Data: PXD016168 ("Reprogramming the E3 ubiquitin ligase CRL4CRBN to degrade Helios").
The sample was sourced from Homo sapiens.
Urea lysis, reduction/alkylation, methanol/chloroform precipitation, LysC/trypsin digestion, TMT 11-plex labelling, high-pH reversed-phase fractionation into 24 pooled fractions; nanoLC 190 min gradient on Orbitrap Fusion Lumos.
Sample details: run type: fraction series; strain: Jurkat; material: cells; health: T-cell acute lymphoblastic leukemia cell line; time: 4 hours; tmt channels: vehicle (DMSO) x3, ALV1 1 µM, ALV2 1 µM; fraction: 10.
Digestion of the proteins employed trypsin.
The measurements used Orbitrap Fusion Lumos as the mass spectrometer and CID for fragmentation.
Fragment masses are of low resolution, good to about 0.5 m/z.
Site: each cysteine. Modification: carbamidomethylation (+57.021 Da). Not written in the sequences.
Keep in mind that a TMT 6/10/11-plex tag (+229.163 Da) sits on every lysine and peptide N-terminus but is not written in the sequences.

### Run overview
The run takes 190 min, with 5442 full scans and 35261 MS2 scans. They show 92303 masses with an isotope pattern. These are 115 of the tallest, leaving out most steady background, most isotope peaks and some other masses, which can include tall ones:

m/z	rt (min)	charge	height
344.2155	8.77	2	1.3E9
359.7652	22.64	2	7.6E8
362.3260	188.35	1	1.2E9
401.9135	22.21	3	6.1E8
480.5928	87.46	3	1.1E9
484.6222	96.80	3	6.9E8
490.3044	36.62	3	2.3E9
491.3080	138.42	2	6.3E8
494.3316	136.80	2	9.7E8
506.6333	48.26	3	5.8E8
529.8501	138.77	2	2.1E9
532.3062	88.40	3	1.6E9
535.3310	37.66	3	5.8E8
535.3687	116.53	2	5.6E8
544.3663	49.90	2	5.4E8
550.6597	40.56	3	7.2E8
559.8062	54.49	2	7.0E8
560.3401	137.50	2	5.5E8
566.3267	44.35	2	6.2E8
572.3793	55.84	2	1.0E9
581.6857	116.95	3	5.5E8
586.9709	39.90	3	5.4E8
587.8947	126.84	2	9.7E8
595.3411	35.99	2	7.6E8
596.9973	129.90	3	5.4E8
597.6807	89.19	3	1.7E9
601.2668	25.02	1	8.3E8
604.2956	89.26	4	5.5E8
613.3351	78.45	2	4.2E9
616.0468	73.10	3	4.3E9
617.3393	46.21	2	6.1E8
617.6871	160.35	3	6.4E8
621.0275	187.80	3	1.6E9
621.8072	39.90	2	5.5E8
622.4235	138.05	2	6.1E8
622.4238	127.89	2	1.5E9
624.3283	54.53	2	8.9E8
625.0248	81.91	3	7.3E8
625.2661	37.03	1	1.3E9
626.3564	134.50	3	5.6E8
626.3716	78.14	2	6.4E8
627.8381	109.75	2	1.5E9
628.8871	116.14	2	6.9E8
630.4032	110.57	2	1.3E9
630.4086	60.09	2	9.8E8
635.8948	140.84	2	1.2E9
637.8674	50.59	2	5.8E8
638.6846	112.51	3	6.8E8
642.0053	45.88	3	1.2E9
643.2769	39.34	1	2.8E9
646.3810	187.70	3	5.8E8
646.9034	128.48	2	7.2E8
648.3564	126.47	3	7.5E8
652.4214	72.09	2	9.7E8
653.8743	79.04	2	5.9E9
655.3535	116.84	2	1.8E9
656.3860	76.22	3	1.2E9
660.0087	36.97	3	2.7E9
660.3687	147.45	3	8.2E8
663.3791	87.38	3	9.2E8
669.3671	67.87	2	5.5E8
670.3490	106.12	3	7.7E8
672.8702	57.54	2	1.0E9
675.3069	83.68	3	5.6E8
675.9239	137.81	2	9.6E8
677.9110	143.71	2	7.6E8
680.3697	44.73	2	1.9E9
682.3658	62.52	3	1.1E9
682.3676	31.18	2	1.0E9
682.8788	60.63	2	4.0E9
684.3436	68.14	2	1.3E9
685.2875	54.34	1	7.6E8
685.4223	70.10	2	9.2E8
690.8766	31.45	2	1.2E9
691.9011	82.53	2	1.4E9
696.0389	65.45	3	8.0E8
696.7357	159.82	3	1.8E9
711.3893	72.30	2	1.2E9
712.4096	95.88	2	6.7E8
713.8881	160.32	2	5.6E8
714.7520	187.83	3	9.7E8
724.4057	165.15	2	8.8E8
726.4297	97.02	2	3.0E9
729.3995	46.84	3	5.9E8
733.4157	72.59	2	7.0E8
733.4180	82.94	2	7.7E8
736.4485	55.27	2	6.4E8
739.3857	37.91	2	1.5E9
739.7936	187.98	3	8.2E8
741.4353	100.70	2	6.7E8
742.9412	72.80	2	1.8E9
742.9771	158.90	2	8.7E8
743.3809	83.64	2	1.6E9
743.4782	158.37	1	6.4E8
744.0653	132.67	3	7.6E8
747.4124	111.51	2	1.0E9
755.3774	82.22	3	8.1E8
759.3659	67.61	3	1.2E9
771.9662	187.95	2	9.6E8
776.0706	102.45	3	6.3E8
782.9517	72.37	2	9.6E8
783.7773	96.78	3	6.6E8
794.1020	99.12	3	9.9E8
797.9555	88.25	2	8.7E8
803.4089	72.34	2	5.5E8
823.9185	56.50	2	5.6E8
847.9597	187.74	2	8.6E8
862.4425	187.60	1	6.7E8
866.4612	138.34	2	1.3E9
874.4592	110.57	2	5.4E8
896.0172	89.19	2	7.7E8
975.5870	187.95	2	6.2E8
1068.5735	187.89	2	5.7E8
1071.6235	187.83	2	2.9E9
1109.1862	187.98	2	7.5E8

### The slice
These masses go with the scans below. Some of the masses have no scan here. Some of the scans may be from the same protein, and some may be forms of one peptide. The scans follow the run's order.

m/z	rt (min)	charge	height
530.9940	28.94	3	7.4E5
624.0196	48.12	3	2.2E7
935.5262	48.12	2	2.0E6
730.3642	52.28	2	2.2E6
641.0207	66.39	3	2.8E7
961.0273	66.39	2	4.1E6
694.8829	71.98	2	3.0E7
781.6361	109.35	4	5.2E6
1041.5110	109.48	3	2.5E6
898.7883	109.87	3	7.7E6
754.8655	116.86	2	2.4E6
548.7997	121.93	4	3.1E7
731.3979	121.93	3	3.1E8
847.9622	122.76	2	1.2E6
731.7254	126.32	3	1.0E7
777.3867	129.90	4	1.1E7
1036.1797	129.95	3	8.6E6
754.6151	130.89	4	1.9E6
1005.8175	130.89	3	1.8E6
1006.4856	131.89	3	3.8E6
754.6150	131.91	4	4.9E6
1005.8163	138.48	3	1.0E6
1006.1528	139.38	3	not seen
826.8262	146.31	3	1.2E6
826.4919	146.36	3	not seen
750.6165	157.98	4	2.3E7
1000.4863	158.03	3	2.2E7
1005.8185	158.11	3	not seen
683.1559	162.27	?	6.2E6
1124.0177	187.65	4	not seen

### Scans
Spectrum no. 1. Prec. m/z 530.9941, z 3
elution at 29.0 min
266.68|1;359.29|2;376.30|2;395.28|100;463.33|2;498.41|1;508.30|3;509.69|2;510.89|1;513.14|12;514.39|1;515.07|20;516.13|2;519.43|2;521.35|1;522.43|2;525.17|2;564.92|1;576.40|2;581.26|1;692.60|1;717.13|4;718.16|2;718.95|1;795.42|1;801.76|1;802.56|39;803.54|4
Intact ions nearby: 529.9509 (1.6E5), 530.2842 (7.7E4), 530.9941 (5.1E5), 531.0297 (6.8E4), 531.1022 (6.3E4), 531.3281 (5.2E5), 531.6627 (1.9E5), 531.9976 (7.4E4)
What each peak is:
576.40: y3+ +LSK
802.56: y5+ +PE
395.28: b3++ +KSD
508.30: b5++ +PE
525.17: precursor-H2O+++
803.54: y5+ M+1
Best hit: KSDPELSK (confident, 98%)
Source protein: Nipped-B-like protein (NIPBL, Q6KC79)

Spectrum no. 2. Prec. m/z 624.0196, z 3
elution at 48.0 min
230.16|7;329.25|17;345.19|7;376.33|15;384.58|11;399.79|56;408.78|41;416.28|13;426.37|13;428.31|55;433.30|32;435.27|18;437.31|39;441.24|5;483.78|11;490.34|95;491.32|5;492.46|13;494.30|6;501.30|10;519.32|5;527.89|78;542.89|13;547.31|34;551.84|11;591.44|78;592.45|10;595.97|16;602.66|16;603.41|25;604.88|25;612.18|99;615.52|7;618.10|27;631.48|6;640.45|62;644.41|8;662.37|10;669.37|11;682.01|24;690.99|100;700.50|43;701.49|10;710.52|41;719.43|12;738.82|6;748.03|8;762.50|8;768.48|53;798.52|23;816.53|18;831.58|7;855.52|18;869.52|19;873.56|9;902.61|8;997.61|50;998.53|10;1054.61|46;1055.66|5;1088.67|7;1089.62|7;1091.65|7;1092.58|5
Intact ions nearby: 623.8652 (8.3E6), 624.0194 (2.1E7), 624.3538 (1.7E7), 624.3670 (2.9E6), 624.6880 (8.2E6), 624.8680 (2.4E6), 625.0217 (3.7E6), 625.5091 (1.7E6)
What each peak is:
376.33: y1+ +K
433.30: y2+ +G
490.34: y3+ +G
591.44: y4+ +T
662.37: y5+ +A
719.43: y6+ +G
816.53: y7+ +P
408.78: y7++
873.56: y8+ +G
437.31: y8++
501.30: y9++ +Q
551.84: y10++ +T
329.25: b1+ +V
426.37: b2+ +P
669.37: b4+ +QD
768.48: b5+ +V
869.52: b6+ +T
435.27: b6++
997.61: b7+ +Q
1054.61: b8+ +G
527.89: b8++
604.88: b10++ +PG
640.45: b11++ +A
690.99: b12++ +T
748.03: b14++ +GG
416.28: y2-NH3+
644.41: y5-H2O+
798.52: y7-H2O+
855.52: y8-H2O+
492.46: y9-H2O++
542.89: y10-H2O++
762.50: y14-H2O++
595.97: b10-H2O++
631.48: b11-H2O++
682.01: b12-H2O++
710.52: b13-H2O++
738.82: b14-H2O++
618.10: precursor-H2O+++
491.32: y3+ M+1
592.45: y4+ M+1
998.53: b7+ M+1
1055.66: b8+ M+1
Best hit: VPQDVTQGPGATGGK (confident, 99%)
Source protein: Zinc finger protein 444 (ZNF444, Q8N0Y2)

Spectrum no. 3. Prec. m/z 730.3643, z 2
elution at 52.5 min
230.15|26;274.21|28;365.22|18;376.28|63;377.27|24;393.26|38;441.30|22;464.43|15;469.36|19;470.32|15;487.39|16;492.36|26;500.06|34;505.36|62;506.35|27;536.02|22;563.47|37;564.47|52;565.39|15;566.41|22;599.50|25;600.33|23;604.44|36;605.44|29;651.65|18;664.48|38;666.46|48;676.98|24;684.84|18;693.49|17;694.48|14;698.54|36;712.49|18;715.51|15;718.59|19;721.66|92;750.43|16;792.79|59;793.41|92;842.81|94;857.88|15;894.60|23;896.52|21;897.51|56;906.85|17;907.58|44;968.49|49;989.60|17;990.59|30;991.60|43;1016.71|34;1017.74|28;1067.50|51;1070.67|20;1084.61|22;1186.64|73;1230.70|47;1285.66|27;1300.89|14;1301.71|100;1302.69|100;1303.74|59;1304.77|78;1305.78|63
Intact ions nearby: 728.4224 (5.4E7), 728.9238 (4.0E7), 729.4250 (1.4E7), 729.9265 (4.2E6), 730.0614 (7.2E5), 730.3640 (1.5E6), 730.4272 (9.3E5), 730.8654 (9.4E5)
What each peak is:
274.21: y2+ +VR
563.47: y4+ +CE
441.30: y7++ +NGF
968.49: y8+ +S
1067.50: y9+ +V
393.26: b1+ +Y
492.36: b2+ +V
693.49: b4+ +SN
750.43: b5+ +G
897.51: b6+ +F
1186.64: b8+ +CE
1285.66: b9+ +V
365.22: a1+
464.43: a2+
721.66: precursor-H2O++
Best hit: YVSNGFCEVR (confident, 99%)
Source protein: NEDD4-binding protein 2-like 2 (N4BP2L2, Q92802)

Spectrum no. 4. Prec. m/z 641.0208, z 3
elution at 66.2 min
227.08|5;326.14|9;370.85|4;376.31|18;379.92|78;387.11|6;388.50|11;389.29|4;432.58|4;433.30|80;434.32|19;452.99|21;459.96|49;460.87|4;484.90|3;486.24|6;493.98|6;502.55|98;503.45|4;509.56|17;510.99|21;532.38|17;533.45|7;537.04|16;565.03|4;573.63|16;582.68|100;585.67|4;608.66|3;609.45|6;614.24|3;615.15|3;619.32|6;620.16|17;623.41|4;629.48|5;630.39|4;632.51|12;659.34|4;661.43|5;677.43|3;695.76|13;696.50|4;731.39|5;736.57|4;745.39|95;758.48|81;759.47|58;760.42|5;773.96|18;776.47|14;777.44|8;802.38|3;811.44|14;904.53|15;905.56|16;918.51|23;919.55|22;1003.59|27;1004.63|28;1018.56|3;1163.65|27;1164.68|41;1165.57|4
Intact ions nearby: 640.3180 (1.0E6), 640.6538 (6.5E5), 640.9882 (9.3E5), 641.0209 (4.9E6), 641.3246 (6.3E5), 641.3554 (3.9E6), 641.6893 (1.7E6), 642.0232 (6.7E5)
What each peak is:
376.31: y1+ +K
433.30: y2+ +G
532.38: y3+ +V
661.43: y4+ +E
758.48: y5+ +P
379.92: y5++
918.51: y6+ +C
459.96: y6++
509.56: y7++ +V
677.43: b5+
776.47: b6+ +V
904.53: b7+ +Q
452.99: b7++
1003.59: b8+ +V
502.55: b8++
1163.65: b9+ +C
582.68: b9++
695.76: b11++ +PE
659.34: b5-H2O+
573.63: y8++ or b9-H2O++
434.32: y2+ M+1
533.45: y3+ M+1
777.44: b6+ M+1
Best hit: SVSSSVQVCPEVGK (confident, 99%)
Source protein: Putative RNA polymerase II subunit B1 CTD phosphatase RPAP2 (RPAP2, Q8IXW5)

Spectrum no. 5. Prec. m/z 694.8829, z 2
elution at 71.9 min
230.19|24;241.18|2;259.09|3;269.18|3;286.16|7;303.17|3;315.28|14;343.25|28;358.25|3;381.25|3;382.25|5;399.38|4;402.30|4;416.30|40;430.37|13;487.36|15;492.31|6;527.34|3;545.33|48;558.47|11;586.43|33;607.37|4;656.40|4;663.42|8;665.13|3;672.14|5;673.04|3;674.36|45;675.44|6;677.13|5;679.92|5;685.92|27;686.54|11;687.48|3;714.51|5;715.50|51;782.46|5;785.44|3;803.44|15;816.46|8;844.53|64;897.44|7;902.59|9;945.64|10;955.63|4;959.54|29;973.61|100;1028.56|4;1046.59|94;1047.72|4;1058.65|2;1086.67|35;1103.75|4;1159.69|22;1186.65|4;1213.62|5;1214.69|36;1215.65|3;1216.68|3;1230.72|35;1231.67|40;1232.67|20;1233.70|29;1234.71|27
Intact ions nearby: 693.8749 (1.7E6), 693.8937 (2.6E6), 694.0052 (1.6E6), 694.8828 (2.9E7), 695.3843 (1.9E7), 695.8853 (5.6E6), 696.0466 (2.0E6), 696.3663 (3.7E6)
What each peak is:
303.17: y2+ +QR
416.30: y3+ +L
545.33: y4+ +E
674.36: y5+ +E
803.44: y6+ +E
902.59: y7+ +V
959.54: y8+ +G
1046.59: y9+ +S
343.25: b1+ +L
430.37: b2+ +S
487.36: b3+ +G
586.43: b4+ +V
715.50: b5+ +E
844.53: b6+ +E
973.61: b7+ +E
1086.67: b8+ +L
1214.69: b9+ +Q
286.16: y2-NH3+
399.38: y3-NH3+
527.34: y4-H2O+
656.40: y5-H2O+
785.44: y6-H2O+
1028.56: y9-H2O+
955.63: b7-H2O+
315.28: a1+
558.47: a4+
816.46: a6+
945.64: a7+
1058.65: a8+
685.92: precursor-H2O++
675.44: y5+ M+1
1047.72: y9+ M+1
1215.65: b9+ M+1
Best hit: LSGVEEELQR (confident, 99%)
Source protein: Spindle assembly abnormal protein 6 homolog (SASS6, Q6UVJ0)

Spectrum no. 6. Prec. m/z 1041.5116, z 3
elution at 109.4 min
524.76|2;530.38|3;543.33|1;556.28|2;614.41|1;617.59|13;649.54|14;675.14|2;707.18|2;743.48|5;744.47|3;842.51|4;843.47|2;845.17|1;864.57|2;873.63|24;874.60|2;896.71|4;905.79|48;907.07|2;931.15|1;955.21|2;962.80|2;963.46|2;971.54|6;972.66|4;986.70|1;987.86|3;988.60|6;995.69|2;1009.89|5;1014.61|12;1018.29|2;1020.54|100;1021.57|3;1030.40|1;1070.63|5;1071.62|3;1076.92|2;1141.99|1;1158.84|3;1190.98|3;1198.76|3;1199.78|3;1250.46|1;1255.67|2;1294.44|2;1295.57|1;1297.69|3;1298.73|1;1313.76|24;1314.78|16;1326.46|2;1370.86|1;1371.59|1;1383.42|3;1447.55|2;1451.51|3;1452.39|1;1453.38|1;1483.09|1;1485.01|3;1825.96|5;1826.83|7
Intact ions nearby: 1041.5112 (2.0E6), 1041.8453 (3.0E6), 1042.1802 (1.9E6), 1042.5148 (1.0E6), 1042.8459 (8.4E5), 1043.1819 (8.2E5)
What each peak is:
530.38: y3+ +PGK
556.28: y7++
1297.69: y9+ +GE
649.54: y9++
905.79: y14++
543.33: b3+ +ELA
614.41: b4+ +A
743.48: b5+ +E
842.51: b6+ +V
971.54: b7+ +E
1070.63: b8+ +V
1198.76: b9+ +Q
1313.76: b10+ +D
1825.96: b15+
744.47: b5+ M+1
843.47: b6+ M+1
972.66: b7+ M+1
1071.62: b8+ M+1
1298.73: y9+ M+1
1314.78: b10+ M+1
1826.83: b15+ M+1
Best hit: ELAAEVEVQDGPNEDGEMFM(ox)RPGK (likely, 70%); else ELAAEVEVQDGPNEDGEM(ox)FMRPGK (unlikely, 30%)
The doubt is over which residue is modified.
Source protein: Cytochrome c1, heme protein, mitochondrial (CYC1, P08574)

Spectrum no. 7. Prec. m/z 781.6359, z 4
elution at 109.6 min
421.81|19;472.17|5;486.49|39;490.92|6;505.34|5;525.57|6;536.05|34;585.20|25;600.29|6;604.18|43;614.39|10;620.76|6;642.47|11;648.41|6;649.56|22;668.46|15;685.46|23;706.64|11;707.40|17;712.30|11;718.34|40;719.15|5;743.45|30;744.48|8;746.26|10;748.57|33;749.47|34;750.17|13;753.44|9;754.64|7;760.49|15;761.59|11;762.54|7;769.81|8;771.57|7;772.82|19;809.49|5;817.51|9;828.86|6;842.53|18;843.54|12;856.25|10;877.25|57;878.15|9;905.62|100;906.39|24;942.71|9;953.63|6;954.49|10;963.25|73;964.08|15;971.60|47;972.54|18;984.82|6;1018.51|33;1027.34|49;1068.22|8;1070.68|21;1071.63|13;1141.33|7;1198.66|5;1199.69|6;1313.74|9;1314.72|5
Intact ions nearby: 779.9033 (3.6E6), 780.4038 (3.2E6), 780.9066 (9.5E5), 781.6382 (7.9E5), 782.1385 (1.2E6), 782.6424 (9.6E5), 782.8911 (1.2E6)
What each peak is:
490.92: y6++
649.56: y9++ +GEM
771.57: y11++ +ED
877.25: y13++ +PN
585.20: y13+++
905.62: y14++ +G
604.18: y14+++
963.25: y15++ +D
642.47: y15+++
1027.34: y16++ +Q
718.34: y17+++ +V
1141.33: y18++ +E
472.17: b2+ +EL
614.39: b4+ +AA
743.45: b5+ +E
842.53: b6+ +V
971.60: b7+ +E
486.49: b7++
1070.68: b8+ +V
536.05: b8++
1198.66: b9+ +Q
1313.74: b10+ +D
856.25: b14++
668.46: y4-H2O+
953.63: b7-H2O+
744.48: b5+ M+1
843.54: b6+ M+1
972.54: b7+ M+1
1071.63: b8+ M+1
1314.72: b10+ M+1
Best hit: ELAAEVEVQDGPNEDGEMFM(ox)RPGK as its M+1 isotope (possible, 50%); else ELAAEVEVQDGPNEDGEM(ox)FMRPGK as its M+1 isotope (possible, 45%)
The doubt is over which residue is modified.
Source protein: Cytochrome c1, heme protein, mitochondrial (CYC1, P08574)

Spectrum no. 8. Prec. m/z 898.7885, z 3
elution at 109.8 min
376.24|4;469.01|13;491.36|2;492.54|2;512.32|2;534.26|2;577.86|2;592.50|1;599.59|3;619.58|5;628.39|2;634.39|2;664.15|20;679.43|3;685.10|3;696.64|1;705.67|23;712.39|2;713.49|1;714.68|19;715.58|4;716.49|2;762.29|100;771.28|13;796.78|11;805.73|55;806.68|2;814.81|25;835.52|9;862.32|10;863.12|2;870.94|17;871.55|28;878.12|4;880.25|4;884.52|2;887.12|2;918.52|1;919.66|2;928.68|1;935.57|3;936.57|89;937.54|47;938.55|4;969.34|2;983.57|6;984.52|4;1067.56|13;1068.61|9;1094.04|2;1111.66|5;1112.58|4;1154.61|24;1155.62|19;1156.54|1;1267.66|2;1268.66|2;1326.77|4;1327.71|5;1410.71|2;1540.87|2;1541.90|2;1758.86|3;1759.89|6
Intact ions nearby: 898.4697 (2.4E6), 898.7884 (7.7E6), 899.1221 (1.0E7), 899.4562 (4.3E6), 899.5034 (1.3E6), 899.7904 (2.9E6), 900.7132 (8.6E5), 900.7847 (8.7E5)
What each peak is:
376.24: y1+ +K
491.36: y2+ +D
679.43: y4+ +ST
936.57: y6+ +PC
469.01: y6++
1067.56: y7+ +M
1154.61: y8+ +S
1267.66: y9+ +I
685.10: y10++ +T
512.32: b3+ +PNA
712.39: b5+ +SL
884.52: b7+ +GD
983.57: b8+ +V
1111.66: b9+ +Q
628.39: b11++ +SG
1326.77: b12+ +A
664.15: b12++
714.68: b13++ +T
1540.87: b14+ +I
771.28: b14++
814.81: b15++ +S
1758.86: b16+ +M
880.25: b16++
619.58: b11-H2O++
705.67: b13-H2O++
762.29: b14-H2O++
805.73: b15-H2O++
870.94: b16-H2O++
937.54: y6+ M+1
984.52: b8+ M+1
1068.61: y7+ M+1
1112.58: b9+ M+1
1155.62: y8+ M+1
Best hit: PNASLGDVQSGATISMPCSTDK (confident, 99%)
Source protein: Spindle assembly abnormal protein 6 homolog (SASS6, Q6UVJ0)

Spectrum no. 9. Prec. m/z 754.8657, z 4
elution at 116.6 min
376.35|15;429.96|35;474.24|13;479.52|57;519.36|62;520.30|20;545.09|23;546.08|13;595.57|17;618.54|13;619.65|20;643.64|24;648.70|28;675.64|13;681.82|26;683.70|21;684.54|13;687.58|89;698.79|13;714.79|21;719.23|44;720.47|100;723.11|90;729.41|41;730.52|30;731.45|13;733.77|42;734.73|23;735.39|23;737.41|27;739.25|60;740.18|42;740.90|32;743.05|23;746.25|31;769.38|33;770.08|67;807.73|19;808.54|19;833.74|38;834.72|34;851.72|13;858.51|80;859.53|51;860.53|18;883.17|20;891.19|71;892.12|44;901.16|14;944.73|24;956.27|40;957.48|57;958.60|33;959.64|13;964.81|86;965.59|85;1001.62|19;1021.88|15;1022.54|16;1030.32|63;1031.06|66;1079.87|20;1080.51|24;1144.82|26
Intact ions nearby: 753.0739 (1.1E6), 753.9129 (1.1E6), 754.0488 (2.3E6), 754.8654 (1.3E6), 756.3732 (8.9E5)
What each peak is:
735.39: y6+
719.23: y12++
769.38: y13++ +T
891.19: y15++ +NE
964.81: y16++ +M(ox)
643.64: y16+++
1030.32: y17++ +M
1079.87: y18++ +V
519.36: b3+ +SAM
729.41: b5+ +PI
858.51: b6+ +E
957.48: b7+ +V
520.30: b3+ M+1
859.53: b6+ M+1
958.60: b7+ M+1
Best hit: SAMPIEVMM(ox)NETAQQNMENHPVIR as its M+1 isotope (possible, 60%); else SAMPIEVM(ox)MNETAQQNMENHPVIR as its M+1 isotope (unlikely, 35%)
The doubt is over which residue is modified.
Source protein: Cleavage stimulation factor subunit 1 (CSTF1, Q05048)

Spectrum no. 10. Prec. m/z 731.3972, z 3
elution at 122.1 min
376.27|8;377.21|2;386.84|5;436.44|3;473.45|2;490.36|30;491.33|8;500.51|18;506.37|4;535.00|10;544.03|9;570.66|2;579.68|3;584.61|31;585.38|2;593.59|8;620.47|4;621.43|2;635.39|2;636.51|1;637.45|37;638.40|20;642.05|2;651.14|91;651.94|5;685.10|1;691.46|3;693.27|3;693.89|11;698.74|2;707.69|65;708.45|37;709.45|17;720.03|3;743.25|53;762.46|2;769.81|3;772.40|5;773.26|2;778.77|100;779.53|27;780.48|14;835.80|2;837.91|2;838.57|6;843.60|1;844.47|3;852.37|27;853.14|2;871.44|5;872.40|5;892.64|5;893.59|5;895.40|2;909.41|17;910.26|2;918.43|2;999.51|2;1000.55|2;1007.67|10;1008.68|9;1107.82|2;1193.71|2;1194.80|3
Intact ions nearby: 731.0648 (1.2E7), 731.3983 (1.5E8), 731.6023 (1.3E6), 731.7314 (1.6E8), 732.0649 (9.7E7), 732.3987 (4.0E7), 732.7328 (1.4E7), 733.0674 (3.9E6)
What each peak is:
376.27: y1+ +K
490.36: y2+ +N
637.45: y3+ +F
708.45: y4+ +A
892.64: y6+ +IA
1007.67: y7+ +D
1193.71: y9+ +SV
506.37: b2+ +FE
635.39: b3+ +E
772.40: b4+ +H
386.84: b4++
871.44: b5+ +V
436.44: b5++
999.51: b6+ +Q
500.51: b6++
544.03: b7++ +S
593.59: b8++ +V
651.14: b9++ +D
707.69: b10++ +I
743.25: b11++ +A
778.77: b12++ +A
852.37: b13++ +F
909.41: b14++ +N
620.47: y3-NH3+
691.46: y4-NH3+
535.00: b7-H2O++
584.61: b8-H2O++
491.33: y2+ M+1
621.43: y3-NH3+ M+1
638.40: y3+ M+1
709.45: y4+ M+1
773.26: b4+ M+1
1000.55: b6+ M+1
Best hit: FEEHVQSVDIAAFNK (confident, 99%)
Source protein: Elongation factor 1-delta (EEF1D, P29692)

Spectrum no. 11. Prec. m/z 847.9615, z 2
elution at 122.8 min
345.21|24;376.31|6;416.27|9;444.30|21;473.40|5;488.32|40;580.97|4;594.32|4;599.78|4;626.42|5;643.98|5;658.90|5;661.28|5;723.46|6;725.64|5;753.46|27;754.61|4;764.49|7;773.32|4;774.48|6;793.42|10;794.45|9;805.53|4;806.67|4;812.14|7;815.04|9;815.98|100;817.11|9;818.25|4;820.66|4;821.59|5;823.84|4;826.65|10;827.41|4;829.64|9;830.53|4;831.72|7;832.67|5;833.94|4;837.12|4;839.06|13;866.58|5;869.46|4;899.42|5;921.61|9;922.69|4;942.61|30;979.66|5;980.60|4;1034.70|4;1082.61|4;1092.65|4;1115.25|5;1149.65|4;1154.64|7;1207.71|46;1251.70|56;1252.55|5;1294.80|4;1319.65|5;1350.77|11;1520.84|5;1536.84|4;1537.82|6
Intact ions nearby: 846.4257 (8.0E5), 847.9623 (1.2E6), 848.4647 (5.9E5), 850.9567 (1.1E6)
What each peak is:
488.32: y4+
829.64: y7+ +LLD
942.61: y8+ +I
1154.64: y10+ +PD
1251.70: y11+ +P
626.42: y11++
1350.77: y12+ +V
345.21: b1+ +D
444.30: b2+ +V
753.46: b5+ +PPD
866.58: b6+ +I
979.66: b7+ +L
1092.65: b8+ +L
1207.71: b9+ +D
1294.80: b10+ +S
1520.84: b12+ +PE
416.27: a2+
839.06: precursor-H2O++
754.61: b5+ M+1
830.53: y7+ M+1
1252.55: y11+ M+1
Best hit: DVPPDILLDSPER (confident, 99%)
Source protein: Nipped-B-like protein (NIPBL, Q6KC79)

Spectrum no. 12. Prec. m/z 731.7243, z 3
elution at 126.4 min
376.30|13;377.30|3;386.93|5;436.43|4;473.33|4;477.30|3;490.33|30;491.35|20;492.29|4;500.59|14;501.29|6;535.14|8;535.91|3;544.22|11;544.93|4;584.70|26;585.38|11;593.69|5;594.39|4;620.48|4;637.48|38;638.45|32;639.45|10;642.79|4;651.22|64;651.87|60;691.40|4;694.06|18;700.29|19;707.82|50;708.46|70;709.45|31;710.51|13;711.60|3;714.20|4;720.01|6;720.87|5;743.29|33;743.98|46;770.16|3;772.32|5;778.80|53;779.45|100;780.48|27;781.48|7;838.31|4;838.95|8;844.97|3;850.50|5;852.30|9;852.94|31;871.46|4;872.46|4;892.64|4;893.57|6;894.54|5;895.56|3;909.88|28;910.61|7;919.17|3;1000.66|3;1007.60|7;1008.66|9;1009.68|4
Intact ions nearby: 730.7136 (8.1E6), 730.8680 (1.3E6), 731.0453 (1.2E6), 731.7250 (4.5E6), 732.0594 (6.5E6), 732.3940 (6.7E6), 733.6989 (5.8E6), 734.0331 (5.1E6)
Against scan 10, this peptide measures about 0.98 Da heavier. The peaks in common include scan 10's b13++, b14++, y1+, y2+, y3+, y4+, y6+ and y7+.
What each peak is:
376.30: y1+ +K
490.33: y2+ +N
637.48: y3+ +F
708.46: y4+ +A
779.45: y5+ +A
892.64: y6+ +I
1007.60: y7+ +D
772.32: b4+
871.46: b5+ +V
1000.66: b6+ +Q(deam)
544.22: b7++ +S
651.22: b9++ +VD
707.82: b10++ +I
743.29: b11++ +A
778.80: b12++ +A
852.30: b13++ +F
909.88: b14++ +N
473.33: y2-NH3+
691.40: y4-NH3+
709.45: y4+ M+1
780.48: y5+ M+1
Best hit: FEEHVQ(deam)SVDIAAFNK (probable, 90%)
Source protein: Elongation factor 1-delta (EEF1D, P29692)

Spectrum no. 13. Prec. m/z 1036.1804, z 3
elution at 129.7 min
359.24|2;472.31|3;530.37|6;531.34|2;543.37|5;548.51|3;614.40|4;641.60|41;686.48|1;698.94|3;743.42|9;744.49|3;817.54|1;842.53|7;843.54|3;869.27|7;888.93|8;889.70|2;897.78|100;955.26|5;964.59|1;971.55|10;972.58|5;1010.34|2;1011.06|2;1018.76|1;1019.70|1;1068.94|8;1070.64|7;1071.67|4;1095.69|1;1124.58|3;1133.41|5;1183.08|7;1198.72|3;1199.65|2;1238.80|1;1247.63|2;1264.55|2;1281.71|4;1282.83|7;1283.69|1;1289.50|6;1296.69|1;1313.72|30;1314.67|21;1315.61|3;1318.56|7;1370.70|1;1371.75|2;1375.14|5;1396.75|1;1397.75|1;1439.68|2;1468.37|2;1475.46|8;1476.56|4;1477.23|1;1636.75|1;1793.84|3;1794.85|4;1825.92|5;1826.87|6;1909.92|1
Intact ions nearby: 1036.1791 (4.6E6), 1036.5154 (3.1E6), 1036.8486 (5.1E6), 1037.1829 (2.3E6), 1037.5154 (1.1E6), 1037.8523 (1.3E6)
What each peak is:
530.37: y3+ +PGK
686.48: y4+ +R
817.54: y5+ +M
964.59: y6+ +F
548.51: y7++ +M
1281.71: y9+ +GE
641.60: y9++
1396.75: y10+ +D
698.94: y10++
1793.84: y14+
897.78: y14++
955.26: y15++ +D
1282.83: y21++
472.31: b2+ +EL
543.37: b3+ +A
614.40: b4+ +A
743.42: b5+ +E
842.53: b6+ +V
971.55: b7+ +E
1070.64: b8+ +V
1198.72: b9+ +Q
1313.72: b10+ +D
1370.70: b11+ +G
1825.92: b15+
531.34: y3+ M+1
744.49: b5+ M+1
843.54: b6+ M+1
972.58: b7+ M+1
1071.67: b8+ M+1
1199.65: b9+ M+1
1314.67: b10+ M+1
1397.75: y10+ M+1
1826.87: b15+ M+1
Best hit: ELAAEVEVQDGPNEDGEMFMRPGK (confident, 99%)
Source protein: Cytochrome c1, heme protein, mitochondrial (CYC1, P08574)

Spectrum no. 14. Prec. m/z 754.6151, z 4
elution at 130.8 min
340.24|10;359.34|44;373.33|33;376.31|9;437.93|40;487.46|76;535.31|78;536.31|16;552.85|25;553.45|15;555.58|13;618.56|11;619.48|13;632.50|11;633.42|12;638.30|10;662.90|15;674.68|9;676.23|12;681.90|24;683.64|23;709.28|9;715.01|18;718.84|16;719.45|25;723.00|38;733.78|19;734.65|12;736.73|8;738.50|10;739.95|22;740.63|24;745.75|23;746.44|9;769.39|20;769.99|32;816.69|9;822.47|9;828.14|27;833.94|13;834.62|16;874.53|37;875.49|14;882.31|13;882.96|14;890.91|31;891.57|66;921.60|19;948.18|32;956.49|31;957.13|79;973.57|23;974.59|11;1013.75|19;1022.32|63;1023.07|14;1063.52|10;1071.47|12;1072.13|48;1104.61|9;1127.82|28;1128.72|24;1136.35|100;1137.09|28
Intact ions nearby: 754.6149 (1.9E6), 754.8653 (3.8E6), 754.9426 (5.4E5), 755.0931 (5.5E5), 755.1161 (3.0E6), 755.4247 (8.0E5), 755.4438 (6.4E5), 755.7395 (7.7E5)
What each peak is:
555.58: y9++
619.48: y10++ +Q
683.64: y11++ +Q
718.84: y12++ +A
769.39: y13++ +T
833.94: y14++ +E
890.91: y15++ +N
956.49: y16++ +M
638.30: y16+++
1022.32: y17++ +M
1071.47: y18++ +V
715.01: y18+++
1136.35: y19++ +E
535.31: b3+ +SAM(ox)
632.50: b4+ +P
874.53: b6+ +IE
973.57: b7+ +V
1104.61: b8+ +M
536.31: b3+ M+1
875.49: b6+ M+1
974.59: b7+ M+1
Best hit: SAM(ox)PIEVMMNETAQQNMENHPVIR (confident, 99%)
Source protein: Cleavage stimulation factor subunit 1 (CSTF1, Q05048)

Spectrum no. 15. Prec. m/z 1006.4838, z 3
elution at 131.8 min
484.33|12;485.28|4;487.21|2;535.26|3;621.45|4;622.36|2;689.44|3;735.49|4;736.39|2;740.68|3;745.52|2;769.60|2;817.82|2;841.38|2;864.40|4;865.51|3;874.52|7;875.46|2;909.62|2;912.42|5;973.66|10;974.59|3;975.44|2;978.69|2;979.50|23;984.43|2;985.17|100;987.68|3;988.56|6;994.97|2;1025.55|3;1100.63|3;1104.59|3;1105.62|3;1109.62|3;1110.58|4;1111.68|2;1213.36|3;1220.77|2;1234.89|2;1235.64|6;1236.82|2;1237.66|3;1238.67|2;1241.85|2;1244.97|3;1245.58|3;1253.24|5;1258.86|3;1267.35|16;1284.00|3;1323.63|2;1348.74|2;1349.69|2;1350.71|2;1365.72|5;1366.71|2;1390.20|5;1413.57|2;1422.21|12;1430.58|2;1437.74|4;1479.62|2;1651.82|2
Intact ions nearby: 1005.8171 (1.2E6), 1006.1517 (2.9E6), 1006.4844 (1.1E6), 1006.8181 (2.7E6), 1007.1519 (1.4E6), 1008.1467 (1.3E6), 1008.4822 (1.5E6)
What each peak is:
484.33: y4+
621.45: y5+ +H
735.49: y6+ +N
1109.62: y9+ +NME
1237.66: y10+ +Q
1365.72: y11+ +Q
769.60: y13++ +TA
535.26: b3+ +SAM(ox)
745.52: b5+ +PI
874.52: b6+ +E
973.66: b7+ +V
1104.59: b8+ +M
1235.64: b9+ +M
1479.62: b11+ +N(deam)E
1651.82: b13+ +TA
1267.35: b20++
485.28: y4+ M+1
622.36: y5+ M+1
736.39: y6+ M+1
875.46: b6+ M+1
974.59: b7+ M+1
1236.82: b9+ M+1
1238.67: y10+ M+1
1366.71: y11+ M+1
Best hit: SAM(ox)PIEVMMN(deam)ETAQQNMENHPVIR as its M+1 isotope (possible, 55%); else SAM(ox)PIEVMMNETAQQNMEN(deam)HPVIR as its M+1 isotope (unlikely, 15%); else SAM(ox)PIEVMMNETAQQN(deam)MENHPVIR as its M+1 isotope (unlikely, 10%); else SAM(ox)PIEVMMNETAQ(deam)QNMENHPVIR as its M+1 isotope (unlikely, 5%)
Source protein: Cleavage stimulation factor subunit 1 (CSTF1, Q05048), if the peptide is right

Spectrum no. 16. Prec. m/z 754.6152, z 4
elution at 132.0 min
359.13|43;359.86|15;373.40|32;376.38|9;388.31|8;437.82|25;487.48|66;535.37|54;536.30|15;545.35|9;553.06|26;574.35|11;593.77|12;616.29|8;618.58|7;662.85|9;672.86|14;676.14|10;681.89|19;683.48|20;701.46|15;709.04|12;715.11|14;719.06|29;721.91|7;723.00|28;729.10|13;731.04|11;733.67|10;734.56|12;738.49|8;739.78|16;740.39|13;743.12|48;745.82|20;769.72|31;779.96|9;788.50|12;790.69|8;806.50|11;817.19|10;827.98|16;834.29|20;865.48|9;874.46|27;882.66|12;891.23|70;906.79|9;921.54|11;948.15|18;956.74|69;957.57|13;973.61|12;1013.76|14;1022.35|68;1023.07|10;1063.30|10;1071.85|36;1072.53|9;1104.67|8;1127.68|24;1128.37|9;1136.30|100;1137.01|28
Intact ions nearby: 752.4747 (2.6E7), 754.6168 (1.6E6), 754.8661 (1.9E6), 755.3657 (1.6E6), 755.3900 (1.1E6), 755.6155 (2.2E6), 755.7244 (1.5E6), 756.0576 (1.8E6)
The same precursor as scan 14. Shared peaks include that scan's y12++, y13++, y14++, y15++, y16++, y17++, y18++ and y19++.
What each peak is:
683.48: y11++
719.06: y12++ +A
769.72: y13++ +T
834.29: y14++ +E
891.23: y15++ +N
956.74: y16++ +M
1022.35: y17++ +M
1071.85: y18++ +V
1136.30: y19++ +E
388.31: b2+ +SA
535.37: b3+ +M(ox)
373.40: b5++ +PI
874.46: b6+ +E
973.61: b7+ +V
487.48: b7++
1104.67: b8+ +M
618.58: b9++ +M
790.69: b12++ +NET
817.19: b13-H2O++
536.30: b3+ M+1
Best hit: SAM(ox)PIEVMMNETAQQNMENHPVIR (probable, 90%)
Source protein: Cleavage stimulation factor subunit 1 (CSTF1, Q05048)

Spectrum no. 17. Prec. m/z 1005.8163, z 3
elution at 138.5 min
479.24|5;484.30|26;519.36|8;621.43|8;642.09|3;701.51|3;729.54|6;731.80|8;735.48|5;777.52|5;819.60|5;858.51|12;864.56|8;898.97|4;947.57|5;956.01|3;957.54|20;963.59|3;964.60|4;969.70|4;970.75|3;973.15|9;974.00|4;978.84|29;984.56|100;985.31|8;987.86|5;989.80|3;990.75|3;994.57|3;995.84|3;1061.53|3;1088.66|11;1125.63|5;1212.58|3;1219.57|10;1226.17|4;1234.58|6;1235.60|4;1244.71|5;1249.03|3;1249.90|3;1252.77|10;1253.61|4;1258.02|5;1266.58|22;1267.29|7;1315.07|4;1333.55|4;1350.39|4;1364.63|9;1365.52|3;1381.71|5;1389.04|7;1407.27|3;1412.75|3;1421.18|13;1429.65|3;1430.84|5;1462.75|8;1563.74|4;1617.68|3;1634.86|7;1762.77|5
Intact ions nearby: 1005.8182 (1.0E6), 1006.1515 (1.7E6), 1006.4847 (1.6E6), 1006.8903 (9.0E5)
What each peak is:
484.30: y4+
621.43: y5+ +H
735.48: y6+ +N
864.56: y7+ +E
1125.63: y9+ +NM(ox)
1381.71: y11+ +QQ
777.52: y13++ +TA
898.97: y15++ +NE
964.60: y16++ +M
1350.39: y23++
519.36: b3+ +SAM
729.54: b5+ +PI
858.51: b6+ +E
957.54: b7+ +V
1088.66: b8+ +M
1219.57: b9+ +M
1462.75: b11+ +NE
731.80: b11++
1563.74: b12+ +T
1634.86: b13+ +A
1762.77: b14+ +Q
1266.58: b20++
1364.63: b22++ +PV
1421.18: b23++ +I
701.51: a5+
Best hit: SAMPIEVMMNETAQQNM(ox)ENHPVIR (confident, 99%)
Source protein: Cleavage stimulation factor subunit 1 (CSTF1, Q05048)

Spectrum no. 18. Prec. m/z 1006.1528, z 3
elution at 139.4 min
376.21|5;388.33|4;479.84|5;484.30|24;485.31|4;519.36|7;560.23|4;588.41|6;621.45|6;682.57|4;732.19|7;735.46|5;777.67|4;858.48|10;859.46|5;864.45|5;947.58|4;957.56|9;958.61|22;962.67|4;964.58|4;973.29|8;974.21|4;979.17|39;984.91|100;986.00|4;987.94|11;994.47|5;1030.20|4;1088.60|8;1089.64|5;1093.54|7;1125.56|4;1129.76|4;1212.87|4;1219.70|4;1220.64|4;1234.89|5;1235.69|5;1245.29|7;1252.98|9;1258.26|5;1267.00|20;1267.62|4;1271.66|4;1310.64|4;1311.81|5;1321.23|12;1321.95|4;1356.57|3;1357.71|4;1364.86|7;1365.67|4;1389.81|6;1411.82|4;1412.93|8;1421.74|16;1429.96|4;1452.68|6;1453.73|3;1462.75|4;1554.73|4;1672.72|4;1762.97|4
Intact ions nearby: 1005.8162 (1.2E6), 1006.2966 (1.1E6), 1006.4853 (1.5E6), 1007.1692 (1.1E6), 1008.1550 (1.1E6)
What each peak is:
484.30: y4+
621.45: y5+ +H
735.46: y6+ +N
864.45: y7+ +E
1125.56: y9+ +NM(ox)
1452.68: y12+ +AQQ
964.58: y16++
1030.20: y17++ +M
388.33: b2+ +SA
519.36: b3+ +M
858.48: b6+ +PIE
957.56: b7+ +V
1088.60: b8+ +M
1219.70: b9+ +M
1462.75: b11+ +NE
1762.97: b14+ +TAQ
1267.00: b20++
588.41: a4+
485.31: y4+ M+1
859.46: b6+ M+1
1089.64: b8+ M+1
1453.73: y12+ M+1
Best hit: SAMPIEVMMNETAQQNM(ox)ENHPVIR as its M+1 isotope (probable, 90%)
Source protein: Cleavage stimulation factor subunit 1 (CSTF1, Q05048)

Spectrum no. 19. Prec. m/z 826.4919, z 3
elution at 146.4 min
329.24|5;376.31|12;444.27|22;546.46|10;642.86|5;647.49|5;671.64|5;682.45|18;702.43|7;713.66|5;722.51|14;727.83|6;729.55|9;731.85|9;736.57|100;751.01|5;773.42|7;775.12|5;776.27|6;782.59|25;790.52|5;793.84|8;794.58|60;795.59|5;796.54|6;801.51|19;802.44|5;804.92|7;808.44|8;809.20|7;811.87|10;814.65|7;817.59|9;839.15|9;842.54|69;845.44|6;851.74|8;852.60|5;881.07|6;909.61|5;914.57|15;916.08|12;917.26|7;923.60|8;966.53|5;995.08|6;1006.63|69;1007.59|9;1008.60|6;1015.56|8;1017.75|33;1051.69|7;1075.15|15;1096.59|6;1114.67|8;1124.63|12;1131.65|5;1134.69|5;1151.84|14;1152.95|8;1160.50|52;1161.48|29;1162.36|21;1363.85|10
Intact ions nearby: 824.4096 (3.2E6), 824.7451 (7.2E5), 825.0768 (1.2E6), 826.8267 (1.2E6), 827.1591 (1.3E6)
What each peak is:
376.31: y1+ +K
546.46: y3+ +GL
647.49: y4+ +T
794.58: y5+ +F
909.61: y6+ +D
1006.63: y7+ +P
1363.85: y8+ +K
682.45: y8++
731.85: y9++ +V
782.59: y10++ +T
839.15: y11++ +I
1017.75: y15++
1075.15: y16++ +D
329.24: b1+ +V
444.27: b2+ +D
702.43: b5+ +SNG
801.51: b6+ +V
914.57: b7+ +I
1015.56: b8+ +T
1114.67: b9+ +V
736.57: b10++ +K
842.54: b12++ +PD
916.08: b13++ +F
966.53: b14++ +T
995.08: b15++ +G
1051.69: b16++ +L
795.59: y5+ M+1
802.44: b6+ M+1
1007.59: y7+ M+1
Best hit: VDSNGVITVKPDFTGLK (confident, 99%)
Source protein: Tectonic-like complex member MKS1 (MKS1, Q9NXB0)

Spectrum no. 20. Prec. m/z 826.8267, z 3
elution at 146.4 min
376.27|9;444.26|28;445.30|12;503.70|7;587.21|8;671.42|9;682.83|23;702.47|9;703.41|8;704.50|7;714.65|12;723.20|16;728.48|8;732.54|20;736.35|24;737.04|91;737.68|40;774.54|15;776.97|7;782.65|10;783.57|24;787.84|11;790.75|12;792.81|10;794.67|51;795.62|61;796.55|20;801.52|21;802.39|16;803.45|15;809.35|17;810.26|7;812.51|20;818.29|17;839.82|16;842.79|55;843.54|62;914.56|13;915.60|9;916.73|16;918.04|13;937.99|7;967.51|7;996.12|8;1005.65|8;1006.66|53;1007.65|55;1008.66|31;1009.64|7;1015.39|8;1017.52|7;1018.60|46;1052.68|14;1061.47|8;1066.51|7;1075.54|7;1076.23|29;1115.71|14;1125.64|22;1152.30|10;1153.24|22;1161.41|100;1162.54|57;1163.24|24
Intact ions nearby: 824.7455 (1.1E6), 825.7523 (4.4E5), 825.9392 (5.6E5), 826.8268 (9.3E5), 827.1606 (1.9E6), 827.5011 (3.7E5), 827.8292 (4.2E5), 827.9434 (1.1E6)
What each peak is:
376.27: y1+ +K
794.67: y5+
1006.66: y7+ +PD
682.83: y8++ +K
782.65: y10++ +TV
1017.52: y15++
1075.54: y16++ +D
444.26: b2+ +VD
702.47: b5+ +SNG
801.52: b6+ +V
914.56: b7+ +I
1015.39: b8+ +T
842.79: b12++
783.57: b6-H2O+
445.30: b2+ M+1
915.60: b7+ M+1
Best hit: VDSNGVITVKPDFTGLK as its M+1 isotope (confident, 98%)
Source protein: Tectonic-like complex member MKS1 (MKS1, Q9NXB0)

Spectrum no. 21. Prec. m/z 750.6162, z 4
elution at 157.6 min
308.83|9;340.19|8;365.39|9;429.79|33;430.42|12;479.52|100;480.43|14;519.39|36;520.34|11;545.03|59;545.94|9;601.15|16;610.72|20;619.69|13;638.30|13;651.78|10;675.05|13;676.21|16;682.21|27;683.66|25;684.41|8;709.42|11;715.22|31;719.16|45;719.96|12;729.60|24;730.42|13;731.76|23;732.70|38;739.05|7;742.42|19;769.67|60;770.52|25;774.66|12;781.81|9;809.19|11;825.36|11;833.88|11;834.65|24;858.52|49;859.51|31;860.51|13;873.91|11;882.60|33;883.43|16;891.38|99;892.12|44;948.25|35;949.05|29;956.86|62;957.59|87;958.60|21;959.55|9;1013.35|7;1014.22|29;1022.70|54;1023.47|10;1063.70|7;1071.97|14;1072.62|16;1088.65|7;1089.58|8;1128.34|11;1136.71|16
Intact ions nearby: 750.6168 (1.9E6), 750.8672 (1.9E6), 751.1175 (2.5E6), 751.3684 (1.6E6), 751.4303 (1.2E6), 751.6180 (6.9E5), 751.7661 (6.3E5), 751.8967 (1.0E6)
Relative to scan 17, the neutral mass is about 15.99 Da lighter. The peaks in common include scan 17's b3+, b5+, b6+, b7+ and b8+. Shifted by that mass, divided by the ion's charge: that scan's y13++ to 769.67, y15++ to 891.38, y16++ to 956.86.
What each peak is:
683.66: y11++
719.16: y12++ +A
769.67: y13++ +T
833.88: y14++ +E
891.38: y15++ +N
956.86: y16++ +M
638.30: y16+++
1071.97: y18++ +VM
519.39: b3+ +SAM
729.60: b5+ +PI
858.52: b6+ +E
957.59: b7+ +V
1088.65: b8+ +M
809.19: b13-H2O++
520.34: b3+ M+1
730.42: b5+ M+1
859.51: b6+ M+1
958.60: b7+ M+1
Best hit: SAMPIEVMMNETAQQNMENHPVIR (probable, 90%)
Source protein: Cleavage stimulation factor subunit 1 (CSTF1, Q05048)

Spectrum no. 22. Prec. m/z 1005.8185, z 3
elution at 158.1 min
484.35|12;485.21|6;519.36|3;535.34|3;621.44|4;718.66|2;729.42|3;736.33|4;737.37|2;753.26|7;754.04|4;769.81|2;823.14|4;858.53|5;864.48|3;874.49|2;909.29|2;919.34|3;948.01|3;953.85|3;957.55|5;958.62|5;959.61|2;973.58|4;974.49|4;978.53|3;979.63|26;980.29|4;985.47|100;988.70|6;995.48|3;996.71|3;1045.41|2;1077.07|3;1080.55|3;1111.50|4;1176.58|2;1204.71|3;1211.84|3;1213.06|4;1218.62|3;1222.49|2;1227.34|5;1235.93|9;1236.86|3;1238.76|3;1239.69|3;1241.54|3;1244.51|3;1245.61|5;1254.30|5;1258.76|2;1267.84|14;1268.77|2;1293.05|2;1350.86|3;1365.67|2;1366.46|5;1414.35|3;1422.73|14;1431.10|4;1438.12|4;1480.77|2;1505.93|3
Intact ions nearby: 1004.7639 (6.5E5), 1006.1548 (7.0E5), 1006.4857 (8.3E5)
What each peak is:
484.35: y4+
621.44: y5+ +H
864.48: y7+ +EN
995.48: y8+ +M
1365.67: y11+ +QQN
519.36: b3+ +SAM
729.42: b5+ +PI
858.53: b6+ +E
957.55: b7+ +V
978.53: y8-NH3+
Best hit: SAMPIEVMM(ox)NETAQQNMENHPVIR (possible, 40%); else SAMPIEVM(ox)MNETAQQNMENHPVIR (possible, 40%); else SAM(ox)PIEVMMNETAQQNMENHPVIR (unlikely, 5%)
The doubt is over which residue is modified.
Source protein: Cleavage stimulation factor subunit 1 (CSTF1, Q05048)

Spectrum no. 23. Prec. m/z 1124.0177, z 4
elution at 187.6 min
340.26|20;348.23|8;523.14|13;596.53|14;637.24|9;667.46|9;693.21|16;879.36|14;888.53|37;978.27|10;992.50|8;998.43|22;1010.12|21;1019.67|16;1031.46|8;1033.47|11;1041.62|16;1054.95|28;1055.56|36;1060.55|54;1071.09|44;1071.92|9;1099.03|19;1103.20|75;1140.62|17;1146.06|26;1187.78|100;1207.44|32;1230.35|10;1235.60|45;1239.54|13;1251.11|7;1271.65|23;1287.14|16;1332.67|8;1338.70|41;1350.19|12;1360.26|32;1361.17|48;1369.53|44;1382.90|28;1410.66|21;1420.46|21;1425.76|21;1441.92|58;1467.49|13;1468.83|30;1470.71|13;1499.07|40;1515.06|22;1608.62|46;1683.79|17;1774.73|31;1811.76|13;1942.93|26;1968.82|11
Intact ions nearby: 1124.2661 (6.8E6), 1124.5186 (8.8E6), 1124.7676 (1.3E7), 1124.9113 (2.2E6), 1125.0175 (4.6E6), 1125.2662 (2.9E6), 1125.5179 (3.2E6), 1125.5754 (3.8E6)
What each peak is: nothing assigned
Best hit: unidentified

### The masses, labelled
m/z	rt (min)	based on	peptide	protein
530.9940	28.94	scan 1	KSDPELSK	NIPBL
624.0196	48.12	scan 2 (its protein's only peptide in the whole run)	VPQDVTQGPGATGGK	ZNF444 (rests on one peptide)
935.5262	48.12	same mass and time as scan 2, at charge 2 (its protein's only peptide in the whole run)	VPQDVTQGPGATGGK	ZNF444 (rests on one peptide)
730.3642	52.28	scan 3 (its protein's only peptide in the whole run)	YVSNGFCEVR	N4BP2L2 (rests on one peptide)
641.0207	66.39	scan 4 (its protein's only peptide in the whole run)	SVSSSVQVCPEVGK	RPAP2 (rests on one peptide)
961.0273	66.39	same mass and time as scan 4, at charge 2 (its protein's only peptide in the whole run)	SVSSSVQVCPEVGK	RPAP2 (rests on one peptide)
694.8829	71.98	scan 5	LSGVEEELQR	SASS6
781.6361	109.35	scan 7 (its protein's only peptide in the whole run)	ELAAEVEVQDGPNEDGEMFM(ox)RPGK as its M+1 isotope (site uncertain)	CYC1 (rests on one peptide)
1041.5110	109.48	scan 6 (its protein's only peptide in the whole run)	ELAAEVEVQDGPNEDGEMFM(ox)RPGK (site uncertain)	CYC1 (rests on one peptide)
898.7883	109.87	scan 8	PNASLGDVQSGATISMPCSTDK	SASS6
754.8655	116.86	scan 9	SAMPIEVMM(ox)NETAQQNMENHPVIR as its M+1 isotope (site uncertain)	CSTF1
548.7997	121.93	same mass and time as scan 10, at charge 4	FEEHVQSVDIAAFNK	EEF1D
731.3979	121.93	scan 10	FEEHVQSVDIAAFNK	EEF1D
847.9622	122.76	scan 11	DVPPDILLDSPER	NIPBL
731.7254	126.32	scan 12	FEEHVQ(deam)SVDIAAFNK	EEF1D
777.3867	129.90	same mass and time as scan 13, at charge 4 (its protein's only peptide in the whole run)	ELAAEVEVQDGPNEDGEMFMRPGK	CYC1 (rests on one peptide)
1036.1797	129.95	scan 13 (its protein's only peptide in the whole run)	ELAAEVEVQDGPNEDGEMFMRPGK	CYC1 (rests on one peptide)
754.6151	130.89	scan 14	SAM(ox)PIEVMMNETAQQNMENHPVIR	CSTF1
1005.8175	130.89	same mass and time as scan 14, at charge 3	SAM(ox)PIEVMMNETAQQNMENHPVIR	CSTF1
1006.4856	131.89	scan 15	SAM(ox)PIEVMMN(deam)ETAQQNMENHPVIR as its M+1 isotope (uncertain)	CSTF1, if the peptide is right
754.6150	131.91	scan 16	SAM(ox)PIEVMMNETAQQNMENHPVIR	CSTF1
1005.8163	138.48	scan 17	SAMPIEVMMNETAQQNM(ox)ENHPVIR	CSTF1
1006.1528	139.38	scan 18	SAMPIEVMMNETAQQNM(ox)ENHPVIR as its M+1 isotope	CSTF1
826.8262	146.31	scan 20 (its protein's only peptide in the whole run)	VDSNGVITVKPDFTGLK as its M+1 isotope	MKS1 (rests on one peptide)
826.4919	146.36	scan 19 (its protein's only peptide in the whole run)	VDSNGVITVKPDFTGLK	MKS1 (rests on one peptide)
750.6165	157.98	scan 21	SAMPIEVMMNETAQQNMENHPVIR	CSTF1
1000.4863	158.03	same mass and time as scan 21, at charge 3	SAMPIEVMMNETAQQNMENHPVIR	CSTF1
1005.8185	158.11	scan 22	SAMPIEVMM(ox)NETAQQNMENHPVIR (site uncertain)	CSTF1
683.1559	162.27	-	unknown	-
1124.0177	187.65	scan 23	unknown	-

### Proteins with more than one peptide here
- Scans 1 and 11: 2 peptides of Nipped-B-like protein (NIPBL, Q6KC79). These scans cover residues 309-321 and 603-610 of its 2804 residues.
- Scans 5 and 8: 2 peptides of Spindle assembly abnormal protein 6 homolog (SASS6, Q6UVJ0). These scans cover residues 282-291 and 568-589 of its 657 residues.